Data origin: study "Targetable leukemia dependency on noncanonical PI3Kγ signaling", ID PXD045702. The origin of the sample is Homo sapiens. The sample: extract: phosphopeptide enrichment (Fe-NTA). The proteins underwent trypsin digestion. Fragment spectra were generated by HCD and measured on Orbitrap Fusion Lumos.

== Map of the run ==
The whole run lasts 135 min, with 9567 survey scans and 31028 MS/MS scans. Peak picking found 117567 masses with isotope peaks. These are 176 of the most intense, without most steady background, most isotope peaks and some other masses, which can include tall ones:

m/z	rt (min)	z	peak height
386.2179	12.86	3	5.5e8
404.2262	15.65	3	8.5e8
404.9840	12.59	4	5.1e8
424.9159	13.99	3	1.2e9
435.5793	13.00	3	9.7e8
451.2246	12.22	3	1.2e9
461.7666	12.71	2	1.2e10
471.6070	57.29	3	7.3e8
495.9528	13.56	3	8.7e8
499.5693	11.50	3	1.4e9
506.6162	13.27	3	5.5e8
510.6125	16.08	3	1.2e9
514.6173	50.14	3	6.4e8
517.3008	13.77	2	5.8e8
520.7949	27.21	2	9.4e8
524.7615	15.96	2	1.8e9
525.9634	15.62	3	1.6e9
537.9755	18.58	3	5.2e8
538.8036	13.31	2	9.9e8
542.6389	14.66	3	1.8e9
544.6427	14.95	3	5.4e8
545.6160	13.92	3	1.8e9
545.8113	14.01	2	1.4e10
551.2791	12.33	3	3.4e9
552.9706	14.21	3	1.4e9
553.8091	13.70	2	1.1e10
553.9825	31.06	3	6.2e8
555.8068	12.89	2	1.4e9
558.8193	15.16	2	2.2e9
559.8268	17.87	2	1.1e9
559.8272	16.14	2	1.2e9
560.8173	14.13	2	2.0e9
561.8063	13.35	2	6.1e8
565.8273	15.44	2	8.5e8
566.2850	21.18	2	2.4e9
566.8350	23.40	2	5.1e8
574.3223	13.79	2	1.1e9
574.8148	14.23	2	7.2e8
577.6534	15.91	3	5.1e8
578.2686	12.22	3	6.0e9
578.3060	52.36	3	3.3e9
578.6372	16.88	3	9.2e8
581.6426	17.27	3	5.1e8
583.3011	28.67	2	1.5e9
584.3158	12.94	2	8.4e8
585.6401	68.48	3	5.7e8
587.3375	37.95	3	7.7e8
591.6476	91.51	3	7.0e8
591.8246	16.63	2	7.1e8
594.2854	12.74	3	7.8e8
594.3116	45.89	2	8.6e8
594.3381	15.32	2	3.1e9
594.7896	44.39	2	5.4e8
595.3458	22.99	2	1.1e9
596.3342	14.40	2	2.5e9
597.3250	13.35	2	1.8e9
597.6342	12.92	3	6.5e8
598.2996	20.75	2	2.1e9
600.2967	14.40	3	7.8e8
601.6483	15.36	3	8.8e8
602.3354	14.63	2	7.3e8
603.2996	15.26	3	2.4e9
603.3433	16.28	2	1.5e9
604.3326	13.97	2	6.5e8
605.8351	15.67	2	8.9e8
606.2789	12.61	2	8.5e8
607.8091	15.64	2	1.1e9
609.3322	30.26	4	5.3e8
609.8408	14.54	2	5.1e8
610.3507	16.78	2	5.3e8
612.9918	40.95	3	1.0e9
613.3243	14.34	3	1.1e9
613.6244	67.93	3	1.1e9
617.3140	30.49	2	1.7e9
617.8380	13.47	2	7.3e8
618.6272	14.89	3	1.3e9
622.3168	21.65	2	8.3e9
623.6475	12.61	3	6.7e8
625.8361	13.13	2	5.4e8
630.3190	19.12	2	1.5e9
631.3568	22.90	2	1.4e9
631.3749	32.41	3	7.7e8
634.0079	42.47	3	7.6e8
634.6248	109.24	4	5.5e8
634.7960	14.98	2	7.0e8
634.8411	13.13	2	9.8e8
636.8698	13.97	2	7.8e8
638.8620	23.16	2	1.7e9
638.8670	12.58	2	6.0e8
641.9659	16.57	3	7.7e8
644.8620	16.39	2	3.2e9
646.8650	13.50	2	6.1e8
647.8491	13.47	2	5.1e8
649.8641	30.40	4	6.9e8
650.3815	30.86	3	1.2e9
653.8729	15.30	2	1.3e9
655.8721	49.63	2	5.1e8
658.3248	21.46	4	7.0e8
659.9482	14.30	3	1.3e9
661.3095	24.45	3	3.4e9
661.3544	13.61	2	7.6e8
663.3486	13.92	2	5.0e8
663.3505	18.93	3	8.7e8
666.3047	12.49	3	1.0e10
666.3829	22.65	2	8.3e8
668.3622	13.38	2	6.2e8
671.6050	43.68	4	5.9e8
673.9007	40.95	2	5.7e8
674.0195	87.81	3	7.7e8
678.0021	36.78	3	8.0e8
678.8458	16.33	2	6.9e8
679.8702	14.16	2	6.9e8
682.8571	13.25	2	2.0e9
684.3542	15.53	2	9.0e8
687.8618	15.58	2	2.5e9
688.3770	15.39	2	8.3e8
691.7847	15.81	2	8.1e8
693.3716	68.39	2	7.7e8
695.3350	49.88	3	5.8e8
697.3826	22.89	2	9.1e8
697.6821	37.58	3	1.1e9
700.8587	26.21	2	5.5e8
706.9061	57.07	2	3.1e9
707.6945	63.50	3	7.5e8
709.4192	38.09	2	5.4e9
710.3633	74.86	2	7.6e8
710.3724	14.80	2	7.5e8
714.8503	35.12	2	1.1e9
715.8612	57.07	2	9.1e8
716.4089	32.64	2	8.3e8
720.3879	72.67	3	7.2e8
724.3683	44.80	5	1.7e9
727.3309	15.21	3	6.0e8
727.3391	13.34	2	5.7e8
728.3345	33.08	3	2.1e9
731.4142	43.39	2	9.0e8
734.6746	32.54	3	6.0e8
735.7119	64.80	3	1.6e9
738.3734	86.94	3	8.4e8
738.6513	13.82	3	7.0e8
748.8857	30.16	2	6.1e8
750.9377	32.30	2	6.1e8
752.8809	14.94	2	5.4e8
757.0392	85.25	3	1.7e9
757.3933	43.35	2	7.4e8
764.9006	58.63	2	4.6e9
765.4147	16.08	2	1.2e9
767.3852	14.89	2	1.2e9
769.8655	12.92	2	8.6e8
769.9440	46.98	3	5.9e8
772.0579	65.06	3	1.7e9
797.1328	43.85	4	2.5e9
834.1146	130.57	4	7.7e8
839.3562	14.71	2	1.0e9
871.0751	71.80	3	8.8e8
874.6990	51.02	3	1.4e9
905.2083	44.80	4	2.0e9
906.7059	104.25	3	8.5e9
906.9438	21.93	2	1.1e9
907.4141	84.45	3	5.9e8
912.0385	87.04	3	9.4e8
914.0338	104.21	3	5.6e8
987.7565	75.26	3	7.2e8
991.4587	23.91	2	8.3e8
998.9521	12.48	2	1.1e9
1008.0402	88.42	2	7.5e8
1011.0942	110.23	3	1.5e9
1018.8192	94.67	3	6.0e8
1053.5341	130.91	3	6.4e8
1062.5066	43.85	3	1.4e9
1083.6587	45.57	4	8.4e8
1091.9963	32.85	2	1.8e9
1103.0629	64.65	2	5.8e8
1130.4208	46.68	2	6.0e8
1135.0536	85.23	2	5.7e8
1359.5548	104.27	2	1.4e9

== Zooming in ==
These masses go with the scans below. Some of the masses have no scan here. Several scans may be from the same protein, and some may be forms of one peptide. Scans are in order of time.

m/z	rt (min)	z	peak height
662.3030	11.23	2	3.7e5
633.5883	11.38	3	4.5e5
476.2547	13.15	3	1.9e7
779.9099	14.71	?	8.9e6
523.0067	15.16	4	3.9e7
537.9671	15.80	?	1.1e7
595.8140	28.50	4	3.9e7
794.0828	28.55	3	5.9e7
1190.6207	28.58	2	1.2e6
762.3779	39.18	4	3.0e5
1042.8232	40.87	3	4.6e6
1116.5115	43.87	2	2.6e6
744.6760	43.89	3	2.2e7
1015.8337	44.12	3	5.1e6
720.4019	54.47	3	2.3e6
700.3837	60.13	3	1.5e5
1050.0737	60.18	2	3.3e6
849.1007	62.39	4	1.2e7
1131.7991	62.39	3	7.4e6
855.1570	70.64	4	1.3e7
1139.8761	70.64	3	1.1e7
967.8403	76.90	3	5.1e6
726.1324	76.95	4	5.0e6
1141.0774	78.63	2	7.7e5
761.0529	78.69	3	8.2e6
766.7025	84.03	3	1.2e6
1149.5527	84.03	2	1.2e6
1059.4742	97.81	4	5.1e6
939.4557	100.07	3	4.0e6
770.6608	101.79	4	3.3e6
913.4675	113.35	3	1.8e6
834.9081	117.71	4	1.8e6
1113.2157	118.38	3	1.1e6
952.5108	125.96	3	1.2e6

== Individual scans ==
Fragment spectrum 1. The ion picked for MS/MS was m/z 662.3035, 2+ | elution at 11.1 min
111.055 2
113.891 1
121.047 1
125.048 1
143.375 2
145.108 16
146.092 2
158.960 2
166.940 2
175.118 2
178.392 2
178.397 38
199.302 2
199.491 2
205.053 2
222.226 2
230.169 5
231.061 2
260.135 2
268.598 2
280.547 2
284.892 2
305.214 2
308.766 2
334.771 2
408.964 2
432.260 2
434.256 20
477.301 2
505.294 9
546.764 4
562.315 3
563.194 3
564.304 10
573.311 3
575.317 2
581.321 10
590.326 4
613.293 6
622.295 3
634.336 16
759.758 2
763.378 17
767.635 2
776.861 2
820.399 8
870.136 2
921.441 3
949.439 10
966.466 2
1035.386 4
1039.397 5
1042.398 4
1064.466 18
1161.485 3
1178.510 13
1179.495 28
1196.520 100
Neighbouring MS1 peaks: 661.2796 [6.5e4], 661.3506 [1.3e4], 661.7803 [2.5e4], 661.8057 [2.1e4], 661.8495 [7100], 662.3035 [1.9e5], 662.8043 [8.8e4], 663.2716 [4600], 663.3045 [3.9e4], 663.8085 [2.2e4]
Labelled peaks: none
Peptide: none found

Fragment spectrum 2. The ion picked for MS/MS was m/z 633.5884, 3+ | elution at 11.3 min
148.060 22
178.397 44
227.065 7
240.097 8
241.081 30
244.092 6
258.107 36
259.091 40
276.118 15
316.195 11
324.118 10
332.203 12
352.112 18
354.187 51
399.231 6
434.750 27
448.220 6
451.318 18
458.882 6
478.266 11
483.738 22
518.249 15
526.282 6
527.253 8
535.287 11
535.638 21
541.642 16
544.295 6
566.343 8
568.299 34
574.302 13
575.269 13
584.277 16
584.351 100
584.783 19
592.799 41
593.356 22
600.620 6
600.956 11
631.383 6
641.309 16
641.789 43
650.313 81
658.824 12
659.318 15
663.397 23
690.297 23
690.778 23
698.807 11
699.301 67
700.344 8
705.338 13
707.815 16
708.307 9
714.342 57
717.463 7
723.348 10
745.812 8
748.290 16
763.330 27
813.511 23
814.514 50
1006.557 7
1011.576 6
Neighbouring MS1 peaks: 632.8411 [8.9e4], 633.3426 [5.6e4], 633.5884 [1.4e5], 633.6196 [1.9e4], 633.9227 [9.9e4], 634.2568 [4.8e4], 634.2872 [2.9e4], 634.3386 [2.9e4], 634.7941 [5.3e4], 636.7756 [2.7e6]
Labelled peaks: 148.060: y_1 +E | 276.118: y_2 +Q | 690.778: b_9^2+ | 748.290: b_10^2+ +D | 258.107: y_2-18 | 259.091: y_2-17 | 631.383: b_3-98 | 316.195: b_3-98^2+ | 448.220: b_5-98^2+ | 483.738: b_6-98^2+ | 527.253: b_7-98^2+ | 584.277: b_8-98^2+ | 641.789: b_9-98^2+ | 699.301: b_10-98^2+ | 763.330: b_11-98^2+ | 584.783: b_8-98^2+ isotope
Peptide: (+304.21)-SRT(+79.97)PS(+79.97)ASNDDQQE (0.65); else (+304.21)-S(+79.97)RTPS(+79.97)ASNDDQQE (0.35)
The site of the modification is ambiguous.
From: Small glutamine-rich tetratricopeptide repeat-containing protein alpha (SGTA, O43765)

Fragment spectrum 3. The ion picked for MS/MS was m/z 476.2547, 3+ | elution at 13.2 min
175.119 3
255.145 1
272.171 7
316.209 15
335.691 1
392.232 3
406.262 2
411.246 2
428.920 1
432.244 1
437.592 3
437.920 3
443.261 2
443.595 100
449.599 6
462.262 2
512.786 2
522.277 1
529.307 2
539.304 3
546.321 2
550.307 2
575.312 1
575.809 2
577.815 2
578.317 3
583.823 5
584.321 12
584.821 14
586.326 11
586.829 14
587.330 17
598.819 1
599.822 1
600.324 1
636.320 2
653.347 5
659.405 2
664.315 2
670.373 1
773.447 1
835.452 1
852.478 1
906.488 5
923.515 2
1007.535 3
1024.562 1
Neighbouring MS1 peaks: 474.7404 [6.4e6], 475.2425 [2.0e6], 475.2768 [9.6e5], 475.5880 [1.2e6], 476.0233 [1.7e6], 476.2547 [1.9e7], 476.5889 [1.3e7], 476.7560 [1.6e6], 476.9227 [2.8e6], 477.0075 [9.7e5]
Labelled peaks: 175.119: y_1 +R | 272.171: y_2 +P | 670.373: y_5 +NQR | 335.691: y_5^2+ | 392.232: y_6^2+ +L | 406.262: b_1 +(+304.21)-T | 255.145: y_2-17 | 411.246: y_3-17 | 539.304: y_4-17 | 653.347: y_5-17 | 852.478: y_7-98 | 923.515: y_8-98 | 462.262: y_8-98^2+ | 546.321: b_3-98 | 659.405: b_4-98 | 773.447: b_5-98 | 529.307: b_7-98^2+ | 443.595: p-98^3+
Peptide: (+304.21)-TAS(+79.97)LNQRPR (0.99)
From: Abl interactor 1 (ABI1, Q8IZP0)

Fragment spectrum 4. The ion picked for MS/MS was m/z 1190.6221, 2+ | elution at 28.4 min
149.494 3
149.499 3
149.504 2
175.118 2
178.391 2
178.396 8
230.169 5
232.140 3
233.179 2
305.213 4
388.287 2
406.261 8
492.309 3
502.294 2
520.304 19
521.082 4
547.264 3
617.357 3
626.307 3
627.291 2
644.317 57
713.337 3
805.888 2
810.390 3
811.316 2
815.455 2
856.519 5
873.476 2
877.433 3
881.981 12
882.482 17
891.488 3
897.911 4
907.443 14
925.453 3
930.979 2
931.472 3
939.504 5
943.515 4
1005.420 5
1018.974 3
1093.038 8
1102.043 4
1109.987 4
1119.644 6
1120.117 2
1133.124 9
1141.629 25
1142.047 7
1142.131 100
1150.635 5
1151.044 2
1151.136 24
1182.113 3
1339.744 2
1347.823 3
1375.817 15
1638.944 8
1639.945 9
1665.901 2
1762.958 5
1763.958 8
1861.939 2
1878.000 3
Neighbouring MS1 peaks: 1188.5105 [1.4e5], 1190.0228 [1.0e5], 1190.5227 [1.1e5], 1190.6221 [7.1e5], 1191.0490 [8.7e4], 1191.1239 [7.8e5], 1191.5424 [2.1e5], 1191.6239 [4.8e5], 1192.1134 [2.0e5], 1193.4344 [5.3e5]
Labelled peaks: 175.118: y_1 +R | 232.140: y_2 +G | 547.264: y_5 +PMS | 644.317: y_6 +P | 811.316: y_7 +S(+79.97) | 1005.420: y_9 +PP | 930.979: y_14^2+ | 406.261: b_1 +(+304.21)-T | 520.304: b_2 +N | 617.357: b_3 +P | 815.455: b_5 +PT | 943.515: b_6 +Q | 1375.817: b_7 +K(+304.21) | 626.307: y_6-18 | 627.291: y_6-17 | 713.337: y_7-98 | 810.390: y_8-98 | 907.443: y_9-98 | 1339.744: y_10-98 | 1665.901: y_13-98 | 1762.958: y_14-98 | 881.981: y_14-98^2+ | 502.294: b_2-18 | 1638.944: b_10-98 | 492.309: a_2 | 1347.823: a_7 | 1141.629: p-98^2+ | 1182.113: p-17^2+ | 856.519: internal PPTQK(+304.21) | 305.213: cleaved tag | 882.482: y_14-98^2+ isotope | 931.472: y_14^2+ isotope | 1639.945: b_10-98 isotope | 1763.958: y_14-98 isotope
Peptide: (+304.21)-TNPPTQK(+304.21)PPS(+79.97)PPMSGR (0.99)
From: Abl interactor 1 (ABI1, Q8IZP0)

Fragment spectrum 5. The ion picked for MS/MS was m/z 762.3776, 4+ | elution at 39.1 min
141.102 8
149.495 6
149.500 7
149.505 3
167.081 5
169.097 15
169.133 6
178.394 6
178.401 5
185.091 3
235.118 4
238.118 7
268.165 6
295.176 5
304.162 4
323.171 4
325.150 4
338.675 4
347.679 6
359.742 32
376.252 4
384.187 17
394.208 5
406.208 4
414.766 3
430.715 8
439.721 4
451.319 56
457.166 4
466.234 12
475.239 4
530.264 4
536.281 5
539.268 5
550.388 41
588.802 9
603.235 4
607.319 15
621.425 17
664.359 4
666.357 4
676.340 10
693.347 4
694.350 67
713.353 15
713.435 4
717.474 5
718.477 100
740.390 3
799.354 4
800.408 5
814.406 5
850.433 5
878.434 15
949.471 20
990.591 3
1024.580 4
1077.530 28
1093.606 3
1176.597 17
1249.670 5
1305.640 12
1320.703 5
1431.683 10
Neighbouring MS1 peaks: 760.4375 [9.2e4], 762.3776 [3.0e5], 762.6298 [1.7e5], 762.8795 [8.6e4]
Labelled peaks: 451.319: y_1 +K(+304.21) | 550.388: y_2 +V | 621.425: y_3 +A | 718.477: y_4 +P | 359.742: y_4^2+ | 990.591: y_7 +GSQ | 1249.670: y_10 +GSD | 1320.703: y_11 +A | 376.252: b_1 +(+304.21)-A | 536.281: b_2 +C(+57.02) | 607.319: b_3 +A | 694.350: b_4 +S | 878.434: b_6 +PS | 949.471: b_7 +A | 1077.530: b_8 +Q | 1176.597: b_9 +V | 1305.640: b_10 +E | 676.340: b_4-18 | 1431.683: b_12-98 | 666.357: a_4 | 141.102: internal PA-28 | 167.081: internal SP-18 | 169.097: internal PA | 185.091: internal SP | 268.165: internal PVA | 384.187: internal PSAQ
Peptide: (+304.21)-AC(+57.02)ASPSAQVEGS(+79.97)PVAGSDGSQPAVK(+304.21) isolated at M+1 (0.99)
From: Leucine-rich repeat and WD repeat-containing protein 1 (LRWD1, Q9UFC0)

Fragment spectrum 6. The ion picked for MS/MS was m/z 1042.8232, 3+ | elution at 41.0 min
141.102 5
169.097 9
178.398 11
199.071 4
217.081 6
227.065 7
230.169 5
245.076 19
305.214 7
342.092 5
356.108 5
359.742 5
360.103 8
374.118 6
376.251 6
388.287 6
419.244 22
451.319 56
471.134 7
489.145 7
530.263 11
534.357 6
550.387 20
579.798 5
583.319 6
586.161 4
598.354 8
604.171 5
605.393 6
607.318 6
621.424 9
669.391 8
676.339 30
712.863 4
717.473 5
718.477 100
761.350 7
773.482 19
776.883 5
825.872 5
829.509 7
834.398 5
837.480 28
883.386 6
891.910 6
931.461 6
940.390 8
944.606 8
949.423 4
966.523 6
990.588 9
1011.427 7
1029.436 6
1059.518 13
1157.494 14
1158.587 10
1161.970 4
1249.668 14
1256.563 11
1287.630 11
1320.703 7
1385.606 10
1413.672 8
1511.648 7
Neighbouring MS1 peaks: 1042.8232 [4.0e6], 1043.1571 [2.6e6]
Labelled peaks: 451.319: y_1 +K(+304.21) | 550.387: y_2 +V | 621.424: y_3 +A | 718.477: y_4 +P | 359.742: y_4^2+ | 990.588: y_7 +GSQ | 1249.668: y_10 +GSD | 1320.703: y_11 +A | 376.251: b_1 +(+304.21)-A | 607.318: b_3 +C(+57.02)A | 1029.436: b_7 | 1157.494: b_8 +Q | 1256.563: b_9 +V | 1385.606: b_10 +E | 829.509: y_5-17 | 676.339: b_4-98 | 940.390: b_6-18 | 931.461: b_7-98 | 1011.427: b_7-18 | 1059.518: b_8-98 | 1158.587: b_9-98 | 1287.630: b_10-98 | 1511.648: b_12-98 | 141.102: internal PA-28 | 169.097: internal PA | 305.214: cleaved tag
Peptide: (+304.21)-AC(+57.02)AS(+79.97)PSAQVEGS(+79.97)PVAGSDGSQPAVK(+304.21) isolated at M+1 (0.99)
From: Leucine-rich repeat and WD repeat-containing protein 1 (LRWD1, Q9UFC0)

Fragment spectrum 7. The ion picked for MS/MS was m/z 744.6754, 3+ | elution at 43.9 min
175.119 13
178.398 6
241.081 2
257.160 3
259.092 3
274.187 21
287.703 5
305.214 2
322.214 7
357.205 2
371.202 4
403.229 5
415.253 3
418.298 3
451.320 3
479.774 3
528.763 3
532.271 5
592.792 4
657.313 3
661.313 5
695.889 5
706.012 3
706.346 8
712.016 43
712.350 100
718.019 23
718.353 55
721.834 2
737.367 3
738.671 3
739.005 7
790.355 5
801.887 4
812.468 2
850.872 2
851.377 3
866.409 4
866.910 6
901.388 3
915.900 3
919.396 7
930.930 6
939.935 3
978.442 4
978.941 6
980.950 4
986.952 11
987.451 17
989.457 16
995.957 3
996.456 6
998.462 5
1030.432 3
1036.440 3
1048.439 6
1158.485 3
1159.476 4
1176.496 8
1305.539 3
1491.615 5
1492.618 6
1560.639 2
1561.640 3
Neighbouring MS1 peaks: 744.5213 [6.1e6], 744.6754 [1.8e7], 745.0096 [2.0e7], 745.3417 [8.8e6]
Labelled peaks: 175.119: y_1 +R | 274.187: y_2 +V | 403.229: y_3 +E | 532.271: y_4 +E | 661.313: y_5 +E | 790.355: y_6 +E | 919.396: y_7 +E | 1048.439: y_8 +E | 1176.496: y_9 +Q | 1305.539: y_10 +E | 1491.615: y_11 +W | 418.298: b_1 +(+304.21)-L | 287.703: b_2^2+ +R | 371.202: b_3^2+ +S(+79.97) | 528.763: b_5^2+ +WE | 592.792: b_6^2+ +Q | 657.313: b_7^2+ +E | 721.834: b_8^2+ +E | 850.872: b_10^2+ +EE | 257.160: y_2-17 | 901.388: y_7-18 | 1030.432: y_8-18 | 1158.485: y_9-18 | 1159.476: y_9-17 | 1560.639: y_12-98 | 322.214: b_3-98^2+ | 415.253: b_4-98^2+ | 479.774: b_5-98^2+ | 737.367: b_9-98^2+ | 801.887: b_10-98^2+ | 866.409: b_11-98^2+ | 930.930: b_12-98^2+ | 712.016: p-98^3+ | 738.671: p-18^3+ | 739.005: p-17^3+ | 305.214: cleaved tag | 712.350: p-98^3+ isotope | 851.377: b_10^2+ isotope | 866.910: b_11-98^2+ isotope | 1492.618: y_11 isotope | 1561.640: y_12-98 isotope
Peptide: (+304.21)-LRS(+79.97)WEQEEEEEEVR (0.99)
From: Apolipoprotein B receptor (APOBR, Q0VD83)

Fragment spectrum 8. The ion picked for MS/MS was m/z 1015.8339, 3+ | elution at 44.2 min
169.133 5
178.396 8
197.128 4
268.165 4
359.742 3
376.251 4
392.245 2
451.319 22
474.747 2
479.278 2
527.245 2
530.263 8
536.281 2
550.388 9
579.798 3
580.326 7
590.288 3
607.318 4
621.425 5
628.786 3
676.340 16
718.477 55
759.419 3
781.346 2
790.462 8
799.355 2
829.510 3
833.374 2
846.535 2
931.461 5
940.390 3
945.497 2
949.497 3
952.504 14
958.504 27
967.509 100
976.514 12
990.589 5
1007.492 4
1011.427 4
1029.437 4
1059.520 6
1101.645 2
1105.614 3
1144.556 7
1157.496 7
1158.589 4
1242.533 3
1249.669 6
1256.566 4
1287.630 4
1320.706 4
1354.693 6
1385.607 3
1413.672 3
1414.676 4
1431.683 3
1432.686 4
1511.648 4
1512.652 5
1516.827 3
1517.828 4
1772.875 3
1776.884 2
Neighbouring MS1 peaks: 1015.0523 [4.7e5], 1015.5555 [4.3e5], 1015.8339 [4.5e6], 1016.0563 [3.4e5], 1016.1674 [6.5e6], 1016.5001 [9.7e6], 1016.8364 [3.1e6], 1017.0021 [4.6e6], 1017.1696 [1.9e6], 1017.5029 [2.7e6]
Labelled peaks: 451.319: y_1 +K(+304.21) | 550.388: y_2 +V | 621.425: y_3 +A | 718.477: y_4 +P | 359.742: y_4^2+ | 846.535: y_5 +Q | 990.589: y_7 +GS | 1105.614: y_8 +D | 1249.669: y_10 +GS | 1320.706: y_11 +A | 1516.827: y_13 +PV | 376.251: b_1 +(+304.21)-A | 536.281: b_2 +C(+57.02) | 607.318: b_3 +A | 1029.437: b_7 | 1157.496: b_8 +Q | 1256.566: b_9 +V | 1385.607: b_10 +E | 829.510: y_5-17 | 676.340: b_4-98 | 940.390: b_6-18 | 931.461: b_7-98 | 1011.427: b_7-18 | 1059.520: b_8-98 | 1158.589: b_9-98 | 1287.630: b_10-98 | 1431.683: b_12-98 | 1511.648: b_12-18 | 169.133: internal PV-28 | 197.128: internal PV | 268.165: internal PVA | 527.245: internal PVAGSD | 1432.686: b_12-98 isotope | 1512.652: b_12-18 isotope | 1517.828: y_13 isotope
Peptide: (+304.21)-AC(+57.02)AS(+79.97)PSAQVEGSPVAGSDGSQPAVK(+304.21) (0.99)
From: Leucine-rich repeat and WD repeat-containing protein 1 (LRWD1, Q9UFC0)

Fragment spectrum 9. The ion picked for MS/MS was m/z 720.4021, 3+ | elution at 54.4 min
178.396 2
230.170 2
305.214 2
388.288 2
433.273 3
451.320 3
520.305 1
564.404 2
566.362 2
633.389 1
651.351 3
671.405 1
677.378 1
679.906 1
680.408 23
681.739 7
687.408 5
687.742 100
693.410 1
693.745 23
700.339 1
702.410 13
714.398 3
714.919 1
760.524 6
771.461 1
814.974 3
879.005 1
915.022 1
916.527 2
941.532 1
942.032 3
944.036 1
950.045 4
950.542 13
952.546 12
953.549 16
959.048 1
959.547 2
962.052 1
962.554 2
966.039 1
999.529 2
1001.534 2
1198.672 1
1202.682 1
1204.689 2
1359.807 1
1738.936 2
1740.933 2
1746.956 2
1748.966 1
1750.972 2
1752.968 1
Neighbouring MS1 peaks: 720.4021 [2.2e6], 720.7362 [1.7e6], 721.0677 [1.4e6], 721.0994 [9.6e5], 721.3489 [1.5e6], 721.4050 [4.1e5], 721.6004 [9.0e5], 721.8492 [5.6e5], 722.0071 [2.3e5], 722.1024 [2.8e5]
Labelled peaks: 451.320: y_1 +K(+304.21) | 564.404: y_2 +L | 760.524: y_4 +PV | 566.362: y_7^2+ +SQR | 1359.807: y_9 +PM | 680.408: y_9^2+ | 433.273: b_1 +(+304.21)-Q | 520.305: b_2 +S | 633.389: b_3 +L | 700.339: b_9^2+ | 671.405: y_9-18^2+ | 714.919: y_10-98^2+ | 771.461: y_11-98^2+ | 814.974: y_12-98^2+ | 702.410: b_4-98 | 651.351: b_9-98^2+ | 687.742: p-98^3+ | 714.398: p-18^3+ | 305.214: cleaved tag
Peptide: (+304.21)-QSLS(+79.97)PMSQRPVLK(+304.21) (0.99)
From: Protein diaphanous homolog 3 (DIAPH3, Q9NSV4)

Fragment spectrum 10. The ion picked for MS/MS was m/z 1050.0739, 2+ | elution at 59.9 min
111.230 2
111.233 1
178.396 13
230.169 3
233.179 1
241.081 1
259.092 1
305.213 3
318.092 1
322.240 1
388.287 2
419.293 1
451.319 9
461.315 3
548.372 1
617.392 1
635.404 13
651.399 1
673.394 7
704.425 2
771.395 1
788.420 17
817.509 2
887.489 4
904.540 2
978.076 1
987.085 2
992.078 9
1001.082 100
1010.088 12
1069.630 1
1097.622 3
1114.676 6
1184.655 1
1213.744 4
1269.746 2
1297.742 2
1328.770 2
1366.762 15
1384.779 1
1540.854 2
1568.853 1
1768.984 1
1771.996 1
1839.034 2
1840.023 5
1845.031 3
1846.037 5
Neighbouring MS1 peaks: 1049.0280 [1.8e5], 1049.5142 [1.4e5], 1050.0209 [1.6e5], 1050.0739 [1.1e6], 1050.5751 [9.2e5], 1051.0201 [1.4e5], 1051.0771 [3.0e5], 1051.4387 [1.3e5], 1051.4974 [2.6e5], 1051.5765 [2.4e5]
Labelled peaks: 451.319: y_1 +K(+304.21) | 635.404: y_3 +PS | 771.395: y_11^2+ | 461.315: b_1 +(+304.21)-R | 673.394: b_3 +PD | 788.420: b_4 +D | 887.489: b_5 +V | 1097.622: b_7 +PL | 1184.655: b_8 +S | 1297.742: b_9 +L | 617.392: y_3-18 | 704.425: y_4-98 | 817.509: y_5-98 | 904.540: y_6-98 | 1114.676: y_8-98 | 1213.744: y_9-98 | 1328.770: y_10-98 | 1540.854: y_12-98 | 1366.762: b_10-98 | 1069.630: a_7 | 1269.746: a_9 | 1001.082: p-98^2+ | 305.213: cleaved tag
Peptide: (+304.21)-RPDDVPLSLS(+79.97)PSK(+304.21) (0.98)
From: Leucine-rich repeat and WD repeat-containing protein 1 (LRWD1, Q9UFC0)

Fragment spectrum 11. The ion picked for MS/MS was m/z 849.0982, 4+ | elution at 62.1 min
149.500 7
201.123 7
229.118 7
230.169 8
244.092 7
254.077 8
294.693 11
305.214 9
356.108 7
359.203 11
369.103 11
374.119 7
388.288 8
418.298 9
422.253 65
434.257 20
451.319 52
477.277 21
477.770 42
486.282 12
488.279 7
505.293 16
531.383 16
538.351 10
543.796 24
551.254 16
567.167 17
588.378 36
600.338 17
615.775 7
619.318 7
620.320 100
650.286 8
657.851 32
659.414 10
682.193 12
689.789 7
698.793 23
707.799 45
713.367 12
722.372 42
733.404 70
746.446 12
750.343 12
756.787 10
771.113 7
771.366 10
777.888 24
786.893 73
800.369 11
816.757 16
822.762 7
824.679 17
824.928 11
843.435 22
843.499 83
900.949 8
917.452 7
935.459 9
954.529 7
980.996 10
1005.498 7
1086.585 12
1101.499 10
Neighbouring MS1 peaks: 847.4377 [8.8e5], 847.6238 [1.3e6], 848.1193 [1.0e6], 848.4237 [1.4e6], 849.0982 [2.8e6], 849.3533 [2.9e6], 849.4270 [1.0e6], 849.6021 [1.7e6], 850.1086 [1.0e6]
Labelled peaks: 451.319: y_1 +K(+304.21) | 588.378: y_2 +H | 294.693: y_2^2+ | 659.414: y_3 +A | 746.446: y_4 +S | 843.499: y_5 +P | 422.253: y_5^2+ | 486.282: y_6^2+ +Q | 1086.585: y_7 +D | 543.796: y_7^2+ | 600.338: y_8^2+ +I | 657.851: y_9^2+ +D | 722.372: y_10^2+ +E | 786.893: y_11^2+ +E | 843.435: y_12^2+ +I | 900.949: y_13^2+ +D | 434.257: b_1 +(+304.21)-E | 505.293: b_2 +A | 620.320: b_3 +D | 733.404: b_4 +I | 954.529: y_6-17 | 477.277: y_6-18^2+ | 477.770: y_6-17^2+ | 713.367: y_10-18^2+ | 777.888: y_11-18^2+ | 935.459: y_14-98^2+ | 917.452: b_6-98 | 201.123: internal DI-28 | 229.118: internal DI | 244.092: internal DQ | 356.108: internal EED-18 | 374.119: internal EED | 305.214: cleaved tag
Peptide: (+304.21)-EADIDS(+79.97)S(+79.97)DES(+79.97)DIEEDIDQPSAHK(+304.21) (0.95)
From: Cleavage and polyadenylation specificity factor subunit 2 (CPSF2, Q9P2I0)

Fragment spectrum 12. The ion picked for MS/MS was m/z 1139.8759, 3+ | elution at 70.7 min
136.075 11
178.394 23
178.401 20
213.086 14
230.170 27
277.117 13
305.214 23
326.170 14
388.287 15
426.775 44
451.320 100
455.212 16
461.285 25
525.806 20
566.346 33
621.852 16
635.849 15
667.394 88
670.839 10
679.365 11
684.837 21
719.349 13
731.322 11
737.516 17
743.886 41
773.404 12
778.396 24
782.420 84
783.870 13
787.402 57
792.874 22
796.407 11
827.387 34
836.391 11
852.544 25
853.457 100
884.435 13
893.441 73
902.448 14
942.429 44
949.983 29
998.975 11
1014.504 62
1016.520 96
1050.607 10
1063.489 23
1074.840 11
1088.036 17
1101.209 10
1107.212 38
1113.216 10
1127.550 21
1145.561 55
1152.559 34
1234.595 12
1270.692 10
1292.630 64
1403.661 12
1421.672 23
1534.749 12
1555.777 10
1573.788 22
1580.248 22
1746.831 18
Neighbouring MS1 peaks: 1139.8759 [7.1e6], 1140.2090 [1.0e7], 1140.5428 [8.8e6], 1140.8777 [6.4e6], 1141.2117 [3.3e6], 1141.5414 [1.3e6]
Labelled peaks: 451.320: y_1 +K(+304.21) | 566.346: y_2 +D | 667.394: y_3 +T | 782.420: y_4 +D | 853.457: y_5 +A | 1016.520: y_6 +Y | 1145.561: y_7 +E | 1292.630: y_8 +F | 1421.672: y_9 +E | 1534.749: y_10 +L | 1746.831: y_12 +PD | 737.516: b_1 +(+304.21)-K(+304.21) | 852.544: b_2 +D | 426.775: b_2^2+ | 684.837: b_6^2+ | 792.874: b_8^2+ +SE | 836.391: b_9^2+ +S | 942.429: b_11^2+ +PD | 998.975: b_12^2+ +L | 1063.489: b_13^2+ +E | 1127.550: y_7-18 | 1403.661: y_9-18 | 461.285: b_3-98^2+ | 1050.607: b_4-98 | 525.806: b_4-98^2+ | 1270.692: b_6-98 | 635.849: b_6-98^2+ | 679.365: b_7-98^2+ | 719.349: b_7-18^2+ | 743.886: b_8-98^2+ | 783.870: b_8-18^2+ | 1573.788: b_9-98 | 787.402: b_9-98^2+ | 827.387: b_9-18^2+ | 893.441: b_11-98^2+ | 949.983: b_12-98^2+ | 1014.504: b_13-98^2+ | 1088.036: b_14-98^2+ | 1152.559: b_15-98^2+ | 1107.212: p-98^3+ | 213.086: internal PD | 277.117: internal EF | 326.170: internal PDL | 455.212: internal PDLE | 731.322: internal PDLEFE | 136.075: Imm-Y | 305.214: cleaved tag
Peptide: (+304.21)-K(+304.21)DS(+79.97)EGYSESPDLEFEYADTDK(+304.21) (0.99)
From: Striatin-interacting protein 1 (STRIP1, Q5VSL9)

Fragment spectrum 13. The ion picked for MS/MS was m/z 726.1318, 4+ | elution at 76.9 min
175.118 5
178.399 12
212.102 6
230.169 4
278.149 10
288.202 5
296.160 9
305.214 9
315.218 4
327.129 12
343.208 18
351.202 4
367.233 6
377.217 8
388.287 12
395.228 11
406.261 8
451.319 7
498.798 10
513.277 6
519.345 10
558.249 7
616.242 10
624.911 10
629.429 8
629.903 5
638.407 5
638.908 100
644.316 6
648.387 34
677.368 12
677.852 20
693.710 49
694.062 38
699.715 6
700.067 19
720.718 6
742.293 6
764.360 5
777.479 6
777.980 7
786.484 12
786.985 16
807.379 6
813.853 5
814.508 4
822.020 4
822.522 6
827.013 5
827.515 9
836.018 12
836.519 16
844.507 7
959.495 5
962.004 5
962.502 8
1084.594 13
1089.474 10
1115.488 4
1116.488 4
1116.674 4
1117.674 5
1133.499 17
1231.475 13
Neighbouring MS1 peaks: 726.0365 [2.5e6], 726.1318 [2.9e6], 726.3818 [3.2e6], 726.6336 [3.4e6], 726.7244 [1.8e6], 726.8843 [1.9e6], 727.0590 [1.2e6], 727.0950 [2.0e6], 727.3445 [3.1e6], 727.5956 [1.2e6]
Labelled peaks: 175.118: y_1 +R | 343.208: y_3 +PA | 742.293: y_6 +MTS(+79.97) | 1231.475: y_10 | 616.242: y_10^2+ | 406.261: b_1 +(+304.21)-T | 519.345: b_2 +L | 648.387: b_3 +E | 844.507: b_5 +PV | 638.908: b_6^2+ +K(+304.21) | 786.484: b_9^2+ +PPT | 836.018: b_10^2+ +V | 513.277: y_5-98 | 644.316: y_6-98 | 807.379: y_7-98 | 1133.499: y_10-98 | 764.360: y_14-98^2+ | 629.903: b_6-18^2+ | 777.479: b_9-18^2+ | 827.013: b_10-18^2+ | 212.102: internal PN | 278.149: internal PPT-18 | 296.160: internal PPT | 327.129: internal PND | 395.228: internal PPTV | 629.429: internal PVK(+304.21) | 305.214: cleaved tag | 777.980: b_9-18^2+ isotope | 786.985: b_9^2+ isotope | 827.515: b_10-18^2+ isotope | 836.519: b_10^2+ isotope
Peptide: (+304.21)-TLEPVK(+304.21)PPTVPNDYMTS(+79.97)PAR (0.95); else (+304.21)-TLEPVK(+304.21)PPTVPNDYMT(+79.97)SPAR (0.05)
The site of the modification is ambiguous.
From: Abl interactor 1 (ABI1, Q8IZP0)

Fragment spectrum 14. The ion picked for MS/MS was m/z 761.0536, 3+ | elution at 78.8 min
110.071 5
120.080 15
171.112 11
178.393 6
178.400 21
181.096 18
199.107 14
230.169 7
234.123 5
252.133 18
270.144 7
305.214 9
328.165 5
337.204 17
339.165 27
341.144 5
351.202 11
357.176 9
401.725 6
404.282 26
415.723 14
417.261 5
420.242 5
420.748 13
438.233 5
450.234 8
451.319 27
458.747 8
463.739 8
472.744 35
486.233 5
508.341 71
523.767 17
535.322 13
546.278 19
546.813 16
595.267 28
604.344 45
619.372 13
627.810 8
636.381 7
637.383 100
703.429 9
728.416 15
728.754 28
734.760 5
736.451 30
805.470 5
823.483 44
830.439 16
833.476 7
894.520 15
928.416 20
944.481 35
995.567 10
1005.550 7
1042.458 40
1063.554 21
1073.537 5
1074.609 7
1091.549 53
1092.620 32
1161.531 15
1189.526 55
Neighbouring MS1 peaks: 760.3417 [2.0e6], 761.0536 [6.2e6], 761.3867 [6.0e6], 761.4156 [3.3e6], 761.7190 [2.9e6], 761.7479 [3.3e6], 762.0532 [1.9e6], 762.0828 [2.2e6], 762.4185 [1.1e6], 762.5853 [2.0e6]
Labelled peaks: 451.319: y_1 +K(+304.21) | 508.341: y_2 +G | 637.383: y_3 +E | 736.451: y_4 +V | 823.483: y_5 +S | 894.520: y_6 +A | 995.567: y_7 +T | 1092.620: y_8 +P | 546.813: y_8^2+ | 404.282: b_1 +(+304.21)-V | 535.322: b_2 +M | 928.416: b_5 +S(+79.97)PE | 1042.458: b_6 +N | 1189.526: b_7 +F | 619.372: y_3-18 | 805.470: y_5-18 | 1074.609: y_8-18 | 604.344: b_3-98 | 830.439: b_5-98 | 944.481: b_6-98 | 1091.549: b_7-98 | 1161.531: a_7 | 171.112: internal PT-28 | 181.096: internal PT-18 | 199.107: internal PT | 252.133: internal PTA-18 | 270.144: internal PTA | 341.144: internal PEN | 357.176: internal PTAS | 120.080: Imm-F | 305.214: cleaved tag
Peptide: (+304.21)-VMS(+79.97)PENFPTASVEGK(+304.21) (0.99)
From: Chromodomain-helicase-DNA-binding protein 9 (CHD9, Q3L8U1)

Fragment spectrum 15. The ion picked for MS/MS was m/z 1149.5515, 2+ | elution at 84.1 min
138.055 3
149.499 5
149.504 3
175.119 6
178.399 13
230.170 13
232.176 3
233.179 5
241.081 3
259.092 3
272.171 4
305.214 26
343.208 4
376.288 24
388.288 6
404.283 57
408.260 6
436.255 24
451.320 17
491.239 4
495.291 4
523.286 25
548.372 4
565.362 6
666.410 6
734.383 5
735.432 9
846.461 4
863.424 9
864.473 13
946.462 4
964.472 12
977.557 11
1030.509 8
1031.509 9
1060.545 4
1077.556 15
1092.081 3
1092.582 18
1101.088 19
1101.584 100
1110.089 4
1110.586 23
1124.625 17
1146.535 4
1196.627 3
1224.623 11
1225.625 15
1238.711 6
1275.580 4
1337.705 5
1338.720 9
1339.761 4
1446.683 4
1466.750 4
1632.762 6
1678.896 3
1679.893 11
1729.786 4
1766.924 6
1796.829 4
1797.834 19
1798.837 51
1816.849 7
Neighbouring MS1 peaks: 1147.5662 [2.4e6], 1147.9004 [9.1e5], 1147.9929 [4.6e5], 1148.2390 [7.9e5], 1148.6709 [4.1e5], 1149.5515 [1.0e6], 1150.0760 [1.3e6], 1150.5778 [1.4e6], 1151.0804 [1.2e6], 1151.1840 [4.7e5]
Labelled peaks: 175.119: y_1 +R | 343.208: y_3 +PA | 1030.509: y_9 | 404.283: b_1 +(+304.21)-V | 1796.829: y_16-98 | 376.288: a_1 | 305.214: cleaved tag | 1031.509: y_9 isotope
Peptide: (+304.21)-VPS(+79.97)WGLEDNVVC(+57.02)SQPAR (0.85)
From: Tax1-binding protein 1 (TAX1BP1, Q86VP1)

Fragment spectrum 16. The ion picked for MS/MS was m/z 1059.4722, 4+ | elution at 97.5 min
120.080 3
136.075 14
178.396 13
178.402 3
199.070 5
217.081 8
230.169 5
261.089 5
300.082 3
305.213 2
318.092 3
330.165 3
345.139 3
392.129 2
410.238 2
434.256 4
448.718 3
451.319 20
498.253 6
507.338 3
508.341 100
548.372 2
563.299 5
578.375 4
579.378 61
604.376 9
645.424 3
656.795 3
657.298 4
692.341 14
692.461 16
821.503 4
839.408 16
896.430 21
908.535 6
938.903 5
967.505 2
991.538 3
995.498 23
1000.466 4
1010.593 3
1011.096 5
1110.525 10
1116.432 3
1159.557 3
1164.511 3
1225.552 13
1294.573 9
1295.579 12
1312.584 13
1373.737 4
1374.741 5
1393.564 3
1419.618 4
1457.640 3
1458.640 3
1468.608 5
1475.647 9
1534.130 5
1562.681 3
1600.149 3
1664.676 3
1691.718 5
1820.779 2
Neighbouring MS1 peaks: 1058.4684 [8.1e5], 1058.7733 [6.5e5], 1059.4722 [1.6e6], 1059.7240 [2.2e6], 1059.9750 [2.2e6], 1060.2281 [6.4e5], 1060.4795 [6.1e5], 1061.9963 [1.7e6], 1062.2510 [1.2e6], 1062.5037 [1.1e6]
Labelled peaks: 451.319: y_1 +K(+304.21) | 508.341: y_2 +G | 579.378: y_3 +A | 692.461: y_4 +L | 821.503: y_5 +E | 908.535: y_6 +S | 434.256: b_1 +(+304.21)-E | 563.299: b_2 +E | 692.341: b_3 +E | 839.408: b_4 +F | 896.430: b_5 +G | 995.498: b_6 +V | 1110.525: b_7 +D | 1225.552: b_8 +D | 1312.584: b_9 +S | 1475.647: b_10 +Y | 1562.681: b_11 +S | 1691.718: b_12 +E | 1294.573: b_9-18 | 1457.640: b_10-18 | 967.505: a_6 | 199.070: internal SE-18 | 217.081: internal SE | 261.089: internal EM | 300.082: internal DDS-18 | 318.092: internal DDS | 330.165: internal SEL | 345.139: internal SEQ | 392.129: internal EMM | 120.080: Imm-F | 136.075: Imm-Y | 305.213: cleaved tag | 1295.579: b_9-18 isotope | 1458.640: b_10-18 isotope
Peptide: (+304.21)-EEEFGVDDSYSEQGAQDS(+79.97)PTHLEMMESELAGK(+304.21) isolated at M+1 (0.75); else (+304.21)-EEEFGVDDSYSEQGAQ(+0.98)DS(+79.97)PTHLEMMESELAGK(+304.21) (0.15); else (+304.21)-EEEFGVDDSYSEQGAQDSPT(+79.97)HLEMMESELAGK(+304.21) isolated at M+1 (0.05)
From: A-kinase anchor protein 9 (AKAP9, Q99996)

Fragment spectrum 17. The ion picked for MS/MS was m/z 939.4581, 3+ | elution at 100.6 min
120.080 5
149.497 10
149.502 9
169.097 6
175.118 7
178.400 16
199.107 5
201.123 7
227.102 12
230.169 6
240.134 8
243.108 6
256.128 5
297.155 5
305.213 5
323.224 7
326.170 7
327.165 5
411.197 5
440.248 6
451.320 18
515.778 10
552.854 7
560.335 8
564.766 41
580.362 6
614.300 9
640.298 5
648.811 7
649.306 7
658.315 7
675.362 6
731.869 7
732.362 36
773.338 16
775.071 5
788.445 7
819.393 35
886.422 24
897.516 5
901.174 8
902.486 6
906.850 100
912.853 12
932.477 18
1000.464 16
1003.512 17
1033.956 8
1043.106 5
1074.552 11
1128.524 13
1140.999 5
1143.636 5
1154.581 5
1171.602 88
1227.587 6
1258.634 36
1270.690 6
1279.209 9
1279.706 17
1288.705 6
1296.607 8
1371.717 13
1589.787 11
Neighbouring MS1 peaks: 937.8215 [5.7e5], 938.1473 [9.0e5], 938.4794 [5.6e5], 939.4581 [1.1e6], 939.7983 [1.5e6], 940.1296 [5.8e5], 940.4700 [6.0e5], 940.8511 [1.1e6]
Labelled peaks: 175.118: y_1 +R | 732.362: y_7 | 819.393: y_8 +S | 932.477: y_9 +L | 1003.512: y_10 +A | 1074.552: y_11 +A | 1171.602: y_12 +P | 1258.634: y_13 +S | 1371.717: y_14 +L | 1589.787: y_16 +SM | 658.315: b_3 +(+304.21)-S(+79.97)SV | 773.338: b_4 +D | 886.422: b_5 +L | 1000.464: b_6 +N | 1128.524: b_7 +Q | 1227.587: b_8 +V | 1154.581: y_12-17 | 560.335: b_3-98 | 640.298: b_3-18 | 675.362: b_4-98 | 788.445: b_5-98 | 902.486: b_6-98 | 1296.607: b_9-18 | 169.097: internal PA | 201.123: internal LS | 240.134: internal PAA | 243.108: internal NQ | 256.128: internal SPA | 327.165: internal SPAA | 440.248: internal PAALS | 305.213: cleaved tag
Peptide: (+304.21)-S(+79.97)SVDLNQVSMLSPAALSPASSSQR (0.50); else (+304.21)-SS(+79.97)VDLNQVSMLSPAALSPASSSQR (0.35)
The site of the modification is ambiguous.
From: Transcription factor SPT20 homolog (SUPT20H, Q8NEM7)

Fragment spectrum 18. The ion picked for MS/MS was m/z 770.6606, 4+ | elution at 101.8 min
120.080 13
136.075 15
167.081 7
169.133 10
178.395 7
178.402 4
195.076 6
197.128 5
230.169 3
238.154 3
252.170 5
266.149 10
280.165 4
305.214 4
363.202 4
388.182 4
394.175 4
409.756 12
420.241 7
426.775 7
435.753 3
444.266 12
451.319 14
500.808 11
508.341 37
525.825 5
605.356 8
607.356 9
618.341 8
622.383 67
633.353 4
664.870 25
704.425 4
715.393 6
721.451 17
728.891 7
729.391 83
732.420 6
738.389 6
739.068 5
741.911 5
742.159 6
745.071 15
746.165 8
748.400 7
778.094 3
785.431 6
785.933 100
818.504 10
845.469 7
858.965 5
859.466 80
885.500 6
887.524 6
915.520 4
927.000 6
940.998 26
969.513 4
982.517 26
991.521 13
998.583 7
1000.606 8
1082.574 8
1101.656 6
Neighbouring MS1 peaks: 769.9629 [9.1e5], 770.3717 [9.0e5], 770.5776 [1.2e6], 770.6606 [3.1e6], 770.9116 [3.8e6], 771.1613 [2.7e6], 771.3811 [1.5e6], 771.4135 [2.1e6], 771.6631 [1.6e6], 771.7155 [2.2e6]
Labelled peaks: 451.319: y_1 +K(+304.21) | 508.341: y_2 +G | 622.383: y_3 +N | 721.451: y_4 +V | 818.504: y_5 +P | 409.756: y_5^2+ | 420.241: b_1 +(+304.21)-D | 426.775: b_2^2+ +K(+304.21) | 525.825: b_4^2+ +PT | 607.356: b_5^2+ +Y | 664.870: b_6^2+ +D | 729.391: b_7^2+ +E | 785.933: b_8^2+ +I | 859.466: b_9^2+ +F | 940.998: b_10^2+ +Y | 991.521: b_11^2+ +T | 605.356: y_3-17 | 704.425: y_4-17 | 887.524: y_6-98 | 444.266: y_6-98^2+ | 1000.606: y_7-98 | 500.808: y_7-98^2+ | 1101.656: y_8-98 | 982.517: b_11-18^2+ | 1082.574: b_13-98^2+ | 746.165: p-98^4+ | 169.133: internal PV-28 | 197.128: internal PV | 120.080: Imm-F | 136.075: Imm-Y | 305.214: cleaved tag
Peptide: (+304.21)-DK(+304.21)PTYDEIFYTLS(+79.97)PVNGK(+304.21) (0.99)
From: EH domain-containing protein 1 (EHD1, Q9H4M9)

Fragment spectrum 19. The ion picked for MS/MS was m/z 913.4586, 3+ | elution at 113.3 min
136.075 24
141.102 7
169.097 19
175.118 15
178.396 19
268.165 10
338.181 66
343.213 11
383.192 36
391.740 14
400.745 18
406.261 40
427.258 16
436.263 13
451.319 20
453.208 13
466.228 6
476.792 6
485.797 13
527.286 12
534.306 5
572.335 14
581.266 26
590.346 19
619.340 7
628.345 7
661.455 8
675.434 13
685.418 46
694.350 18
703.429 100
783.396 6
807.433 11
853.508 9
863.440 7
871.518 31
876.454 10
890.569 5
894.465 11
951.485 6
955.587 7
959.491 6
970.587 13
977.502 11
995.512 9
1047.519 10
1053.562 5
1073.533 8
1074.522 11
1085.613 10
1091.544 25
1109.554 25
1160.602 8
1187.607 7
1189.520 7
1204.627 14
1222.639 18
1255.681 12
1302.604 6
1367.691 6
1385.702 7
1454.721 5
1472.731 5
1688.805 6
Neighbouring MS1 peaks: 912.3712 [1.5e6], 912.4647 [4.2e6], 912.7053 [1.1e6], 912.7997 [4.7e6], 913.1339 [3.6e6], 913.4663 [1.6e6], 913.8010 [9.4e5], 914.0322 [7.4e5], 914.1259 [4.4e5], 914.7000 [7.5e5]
Labelled peaks: 175.118: y_1 +R | 338.181: y_2 +Y | 453.208: y_3 +D | 581.266: y_4 +Q | 694.350: y_5 +I | 807.433: y_6 +L | 894.465: y_7 +S | 995.512: y_8 +T | 1109.554: y_9 +N | 1222.639: y_10 +I | 1385.702: y_11 +Y | 406.261: b_1 +(+304.21)-T | 590.346: b_3 +PS | 703.429: b_4 +L | 871.518: b_6 +PA | 970.587: b_7 +V | 1085.613: b_8 +D | 876.454: y_7-18 | 977.502: y_8-18 | 1091.544: y_9-18 | 1204.627: y_10-18 | 1367.691: y_11-18 | 1454.721: y_12-98 | 572.335: b_3-18 | 685.418: b_4-18 | 853.508: b_6-18 | 1255.681: b_10-98 | 675.434: a_4 | 141.102: internal PA-28 | 169.097: internal PA | 268.165: internal PAV | 383.192: internal PAVD | 136.075: Imm-Y
Peptide: (+304.21)-TPSLPAVDTS(+79.97)YINTSLIQDYR (0.45); else (+304.21)-TPSLPAVDT(+79.97)SYINTSLIQDYR (0.45); else (+304.21)-TPSLPAVDTSYINTS(+79.97)LIQDYR (0.05)
The site of the modification is ambiguous.
From: E3 SUMO-protein ligase PIAS1 (PIAS1, O75925)

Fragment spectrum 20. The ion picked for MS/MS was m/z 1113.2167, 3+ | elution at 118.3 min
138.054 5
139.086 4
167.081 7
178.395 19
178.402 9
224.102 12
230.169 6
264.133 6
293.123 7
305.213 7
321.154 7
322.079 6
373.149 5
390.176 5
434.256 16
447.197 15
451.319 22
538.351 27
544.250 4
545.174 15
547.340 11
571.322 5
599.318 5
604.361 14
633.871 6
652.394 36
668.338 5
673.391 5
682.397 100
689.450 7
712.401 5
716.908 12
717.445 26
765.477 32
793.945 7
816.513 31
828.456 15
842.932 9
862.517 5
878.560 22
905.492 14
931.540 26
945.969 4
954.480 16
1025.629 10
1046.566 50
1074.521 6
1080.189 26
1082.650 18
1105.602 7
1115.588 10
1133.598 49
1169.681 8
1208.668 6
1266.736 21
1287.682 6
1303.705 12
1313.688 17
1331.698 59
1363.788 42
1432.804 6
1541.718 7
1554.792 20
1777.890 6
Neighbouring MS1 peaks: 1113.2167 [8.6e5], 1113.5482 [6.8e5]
Labelled peaks: 451.319: y_1 +K(+304.21) | 538.351: y_2 +S | 652.394: y_3 +N | 765.477: y_4 +L | 878.560: y_5 +L | 1025.629: y_6 +F | 1082.650: y_7 +G | 1169.681: y_8 +S | 1266.736: y_9 +P | 633.871: y_9^2+ | 1363.788: y_10 +P | 682.397: y_10^2+ | 842.932: y_13^2+ +PGS(+79.97) | 434.256: b_1 +(+304.21)-E | 547.340: b_2 +L | 604.361: b_3 +G | 717.445: b_4 +L | 816.513: b_5 +V | 931.540: b_6 +D | 1046.566: b_7 +D | 1133.598: b_8 +S | 1331.698: b_10 +PT | 673.391: y_10-18^2+ | 1432.804: y_11-98 | 716.908: y_11-98^2+ | 793.945: y_13-98^2+ | 954.480: y_16-98^2+ | 1115.588: b_8-18 | 1313.688: b_10-18 | 1554.792: b_13-98 | 689.450: a_4 | 1105.602: a_8 | 1303.705: a_10 | 322.079: internal PGS(+79.97) | 599.318: internal PPSGFL | 305.213: cleaved tag
Peptide: (+304.21)-ELGLVDDSPTPGS(+79.97)PGS(+79.97)PPSGFLLNSK(+304.21) isolated at M+1 (0.99)
From: Zinc finger protein GLIS2 (GLIS2, Q9BZE0)

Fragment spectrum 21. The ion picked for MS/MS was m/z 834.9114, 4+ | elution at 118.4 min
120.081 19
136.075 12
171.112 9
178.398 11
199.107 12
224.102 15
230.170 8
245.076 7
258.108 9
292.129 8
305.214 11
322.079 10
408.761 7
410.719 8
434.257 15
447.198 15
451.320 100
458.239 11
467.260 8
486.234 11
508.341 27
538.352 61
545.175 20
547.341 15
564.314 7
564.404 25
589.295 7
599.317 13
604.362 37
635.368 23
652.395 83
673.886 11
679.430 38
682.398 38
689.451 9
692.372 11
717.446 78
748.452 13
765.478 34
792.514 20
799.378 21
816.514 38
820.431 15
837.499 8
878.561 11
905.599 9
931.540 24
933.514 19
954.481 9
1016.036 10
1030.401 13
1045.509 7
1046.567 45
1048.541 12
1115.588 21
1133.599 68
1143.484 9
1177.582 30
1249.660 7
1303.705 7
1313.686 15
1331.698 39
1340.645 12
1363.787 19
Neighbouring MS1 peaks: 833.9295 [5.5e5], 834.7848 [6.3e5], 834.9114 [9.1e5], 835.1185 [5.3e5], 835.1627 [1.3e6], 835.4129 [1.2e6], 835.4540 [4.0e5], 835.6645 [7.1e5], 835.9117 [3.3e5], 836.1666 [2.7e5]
Labelled peaks: 451.320: y_1 +K(+304.21) | 538.352: y_2 +S | 652.395: y_3 +N | 765.478: y_4 +L | 878.561: y_5 +L | 1363.787: y_10 | 682.398: y_10^2+ | 434.257: b_1 +(+304.21)-E | 547.341: b_2 +L | 604.362: b_3 +G | 717.446: b_4 +L | 816.514: b_5 +V | 931.540: b_6 +D | 1046.567: b_7 +D | 1133.599: b_8 +S | 1331.698: b_10 +PT | 635.368: y_3-17 | 748.452: y_4-17 | 673.886: y_10-17^2+ | 954.481: y_16-98^2+ | 1115.588: b_8-18 | 1313.686: b_10-18 | 689.451: a_4 | 1303.705: a_10 | 171.112: internal LG | 199.107: internal PT | 292.129: internal SGF | 322.079: internal PGS(+79.97) | 486.234: internal PPSGF | 599.317: internal PPSGFL | 120.081: Imm-F | 305.214: cleaved tag
Peptide: (+304.21)-ELGLVDDSPTPGS(+79.97)PGS(+79.97)PPSGFLLNSK(+304.21) (0.95)
From: Zinc finger protein GLIS2 (GLIS2, Q9BZE0)

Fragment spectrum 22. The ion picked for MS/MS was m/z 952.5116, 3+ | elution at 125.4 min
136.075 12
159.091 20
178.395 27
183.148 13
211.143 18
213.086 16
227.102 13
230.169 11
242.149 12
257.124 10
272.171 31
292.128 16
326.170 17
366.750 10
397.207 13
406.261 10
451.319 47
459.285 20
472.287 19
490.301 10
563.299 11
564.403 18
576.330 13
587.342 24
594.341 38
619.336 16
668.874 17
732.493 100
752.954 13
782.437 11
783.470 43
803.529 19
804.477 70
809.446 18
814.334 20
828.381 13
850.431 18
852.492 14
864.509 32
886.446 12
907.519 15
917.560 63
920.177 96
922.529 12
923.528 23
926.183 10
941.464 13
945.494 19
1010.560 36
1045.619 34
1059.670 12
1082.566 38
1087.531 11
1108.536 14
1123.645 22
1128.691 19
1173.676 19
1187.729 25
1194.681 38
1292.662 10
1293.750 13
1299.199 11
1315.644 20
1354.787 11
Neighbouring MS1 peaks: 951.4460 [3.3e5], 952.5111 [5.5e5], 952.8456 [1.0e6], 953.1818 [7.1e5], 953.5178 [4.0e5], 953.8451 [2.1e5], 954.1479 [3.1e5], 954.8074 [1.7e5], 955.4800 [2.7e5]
Labelled peaks: 272.171: y_2 +PR | 472.287: y_4 +SL | 783.470: y_7 +PLT | 1108.536: y_10 +SAS(+79.97) | 1292.662: y_12 +AL | 406.261: b_1 +(+304.21)-T | 594.341: b_3 +ST | 804.477: b_5 +PL | 917.560: b_6 +L | 1045.619: b_7 +Q | 1173.676: b_8 +Q | 852.492: y_8-98 | 923.528: y_9-98 | 1010.560: y_10-98 | 1123.645: y_11-98 | 1194.681: y_12-98 | 1293.750: y_13-98 | 576.330: b_3-18 | 136.075: Imm-Y
Peptide: (+304.21)-TSTPLLQQYQVALSAS(+79.97)PLTSLPR (0.99)
From: Chromodomain-helicase-DNA-binding protein 9 (CHD9, Q3L8U1)

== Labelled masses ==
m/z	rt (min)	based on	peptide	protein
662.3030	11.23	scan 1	unassigned	-
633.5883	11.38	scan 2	(+304.21)-SRT(+79.97)PS(+79.97)ASNDDQQE (site uncertain)	SGTA
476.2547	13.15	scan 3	(+304.21)-TAS(+79.97)LNQRPR	ABI1
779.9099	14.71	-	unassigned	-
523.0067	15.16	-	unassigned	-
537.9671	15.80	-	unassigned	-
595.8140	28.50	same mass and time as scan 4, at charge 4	(+304.21)-TNPPTQK(+304.21)PPS(+79.97)PPMSGR	ABI1
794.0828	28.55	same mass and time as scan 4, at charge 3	(+304.21)-TNPPTQK(+304.21)PPS(+79.97)PPMSGR	ABI1
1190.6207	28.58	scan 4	(+304.21)-TNPPTQK(+304.21)PPS(+79.97)PPMSGR	ABI1
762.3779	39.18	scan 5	(+304.21)-AC(+57.02)ASPSAQVEGS(+79.97)PVAGSDGSQPAVK(+304.21) isolated at M+1	LRWD1
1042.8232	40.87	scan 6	(+304.21)-AC(+57.02)AS(+79.97)PSAQVEGS(+79.97)PVAGSDGSQPAVK(+304.21) isolated at M+1	LRWD1
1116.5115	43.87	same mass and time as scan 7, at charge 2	(+304.21)-LRS(+79.97)WEQEEEEEEVR	APOBR
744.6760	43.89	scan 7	(+304.21)-LRS(+79.97)WEQEEEEEEVR	APOBR
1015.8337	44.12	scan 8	(+304.21)-AC(+57.02)AS(+79.97)PSAQVEGSPVAGSDGSQPAVK(+304.21)	LRWD1
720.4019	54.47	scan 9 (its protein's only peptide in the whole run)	(+304.21)-QSLS(+79.97)PMSQRPVLK(+304.21)	DIAPH3 (rests on one peptide)
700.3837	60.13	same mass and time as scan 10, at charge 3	(+304.21)-RPDDVPLSLS(+79.97)PSK(+304.21)	LRWD1
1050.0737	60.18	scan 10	(+304.21)-RPDDVPLSLS(+79.97)PSK(+304.21)	LRWD1
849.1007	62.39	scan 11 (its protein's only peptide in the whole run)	(+304.21)-EADIDS(+79.97)S(+79.97)DES(+79.97)DIEEDIDQPSAHK(+304.21)	CPSF2 (rests on one peptide)
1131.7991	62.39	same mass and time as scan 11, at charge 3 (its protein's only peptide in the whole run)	(+304.21)-EADIDS(+79.97)S(+79.97)DES(+79.97)DIEEDIDQPSAHK(+304.21)	CPSF2 (rests on one peptide)
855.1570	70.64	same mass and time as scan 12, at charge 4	(+304.21)-K(+304.21)DS(+79.97)EGYSESPDLEFEYADTDK(+304.21)	STRIP1
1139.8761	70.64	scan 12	(+304.21)-K(+304.21)DS(+79.97)EGYSESPDLEFEYADTDK(+304.21)	STRIP1
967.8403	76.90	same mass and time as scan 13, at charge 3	(+304.21)-TLEPVK(+304.21)PPTVPNDYMTS(+79.97)PAR (site uncertain)	ABI1
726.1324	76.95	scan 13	(+304.21)-TLEPVK(+304.21)PPTVPNDYMTS(+79.97)PAR (site uncertain)	ABI1
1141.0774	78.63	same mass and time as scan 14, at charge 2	(+304.21)-VMS(+79.97)PENFPTASVEGK(+304.21)	CHD9
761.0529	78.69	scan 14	(+304.21)-VMS(+79.97)PENFPTASVEGK(+304.21)	CHD9
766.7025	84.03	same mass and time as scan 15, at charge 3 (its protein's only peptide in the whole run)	(+304.21)-VPS(+79.97)WGLEDNVVC(+57.02)SQPAR	TAX1BP1 (rests on one peptide)
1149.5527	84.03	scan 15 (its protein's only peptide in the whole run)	(+304.21)-VPS(+79.97)WGLEDNVVC(+57.02)SQPAR	TAX1BP1 (rests on one peptide)
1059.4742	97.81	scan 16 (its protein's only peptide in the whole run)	(+304.21)-EEEFGVDDSYSEQGAQDS(+79.97)PTHLEMMESELAGK(+304.21) isolated at M+1 (modification uncertain)	AKAP9 (rests on one peptide)
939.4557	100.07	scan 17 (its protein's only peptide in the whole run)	(+304.21)-S(+79.97)SVDLNQVSMLSPAALSPASSSQR (site uncertain)	SUPT20H (rests on one peptide)
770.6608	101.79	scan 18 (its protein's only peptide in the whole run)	(+304.21)-DK(+304.21)PTYDEIFYTLS(+79.97)PVNGK(+304.21)	EHD1 (rests on one peptide)
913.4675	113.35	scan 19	(+304.21)-TPSLPAVDTS(+79.97)YINTSLIQDYR (site uncertain)	PIAS1
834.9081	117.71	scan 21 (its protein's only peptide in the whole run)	(+304.21)-ELGLVDDSPTPGS(+79.97)PGS(+79.97)PPSGFLLNSK(+304.21)	GLIS2 (rests on one peptide)
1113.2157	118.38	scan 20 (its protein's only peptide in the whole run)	(+304.21)-ELGLVDDSPTPGS(+79.97)PGS(+79.97)PPSGFLLNSK(+304.21) isolated at M+1	GLIS2 (rests on one peptide)
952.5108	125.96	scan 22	(+304.21)-TSTPLLQQYQVALSAS(+79.97)PLTSLPR	CHD9

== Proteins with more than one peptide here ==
- Scans 3, 4 and 13: 3 peptides of Abl interactor 1 (ABI1, Q8IZP0). These scans cover residues 174-189, 200-219 and 229-237 of its 508 residues.
- Scans 5, 6, 8 and 10: 2 peptides of Leucine-rich repeat and WD repeat-containing protein 1 (LRWD1, Q9UFC0). These scans cover residues 234-246 and 248-272 of its 647 residues.
- Scans 14 and 22: 2 peptides of Chromodomain-helicase-DNA-binding protein 9 (CHD9, Q3L8U1). These scans cover residues 548-562 and 2011-2033 of its 2897 residues.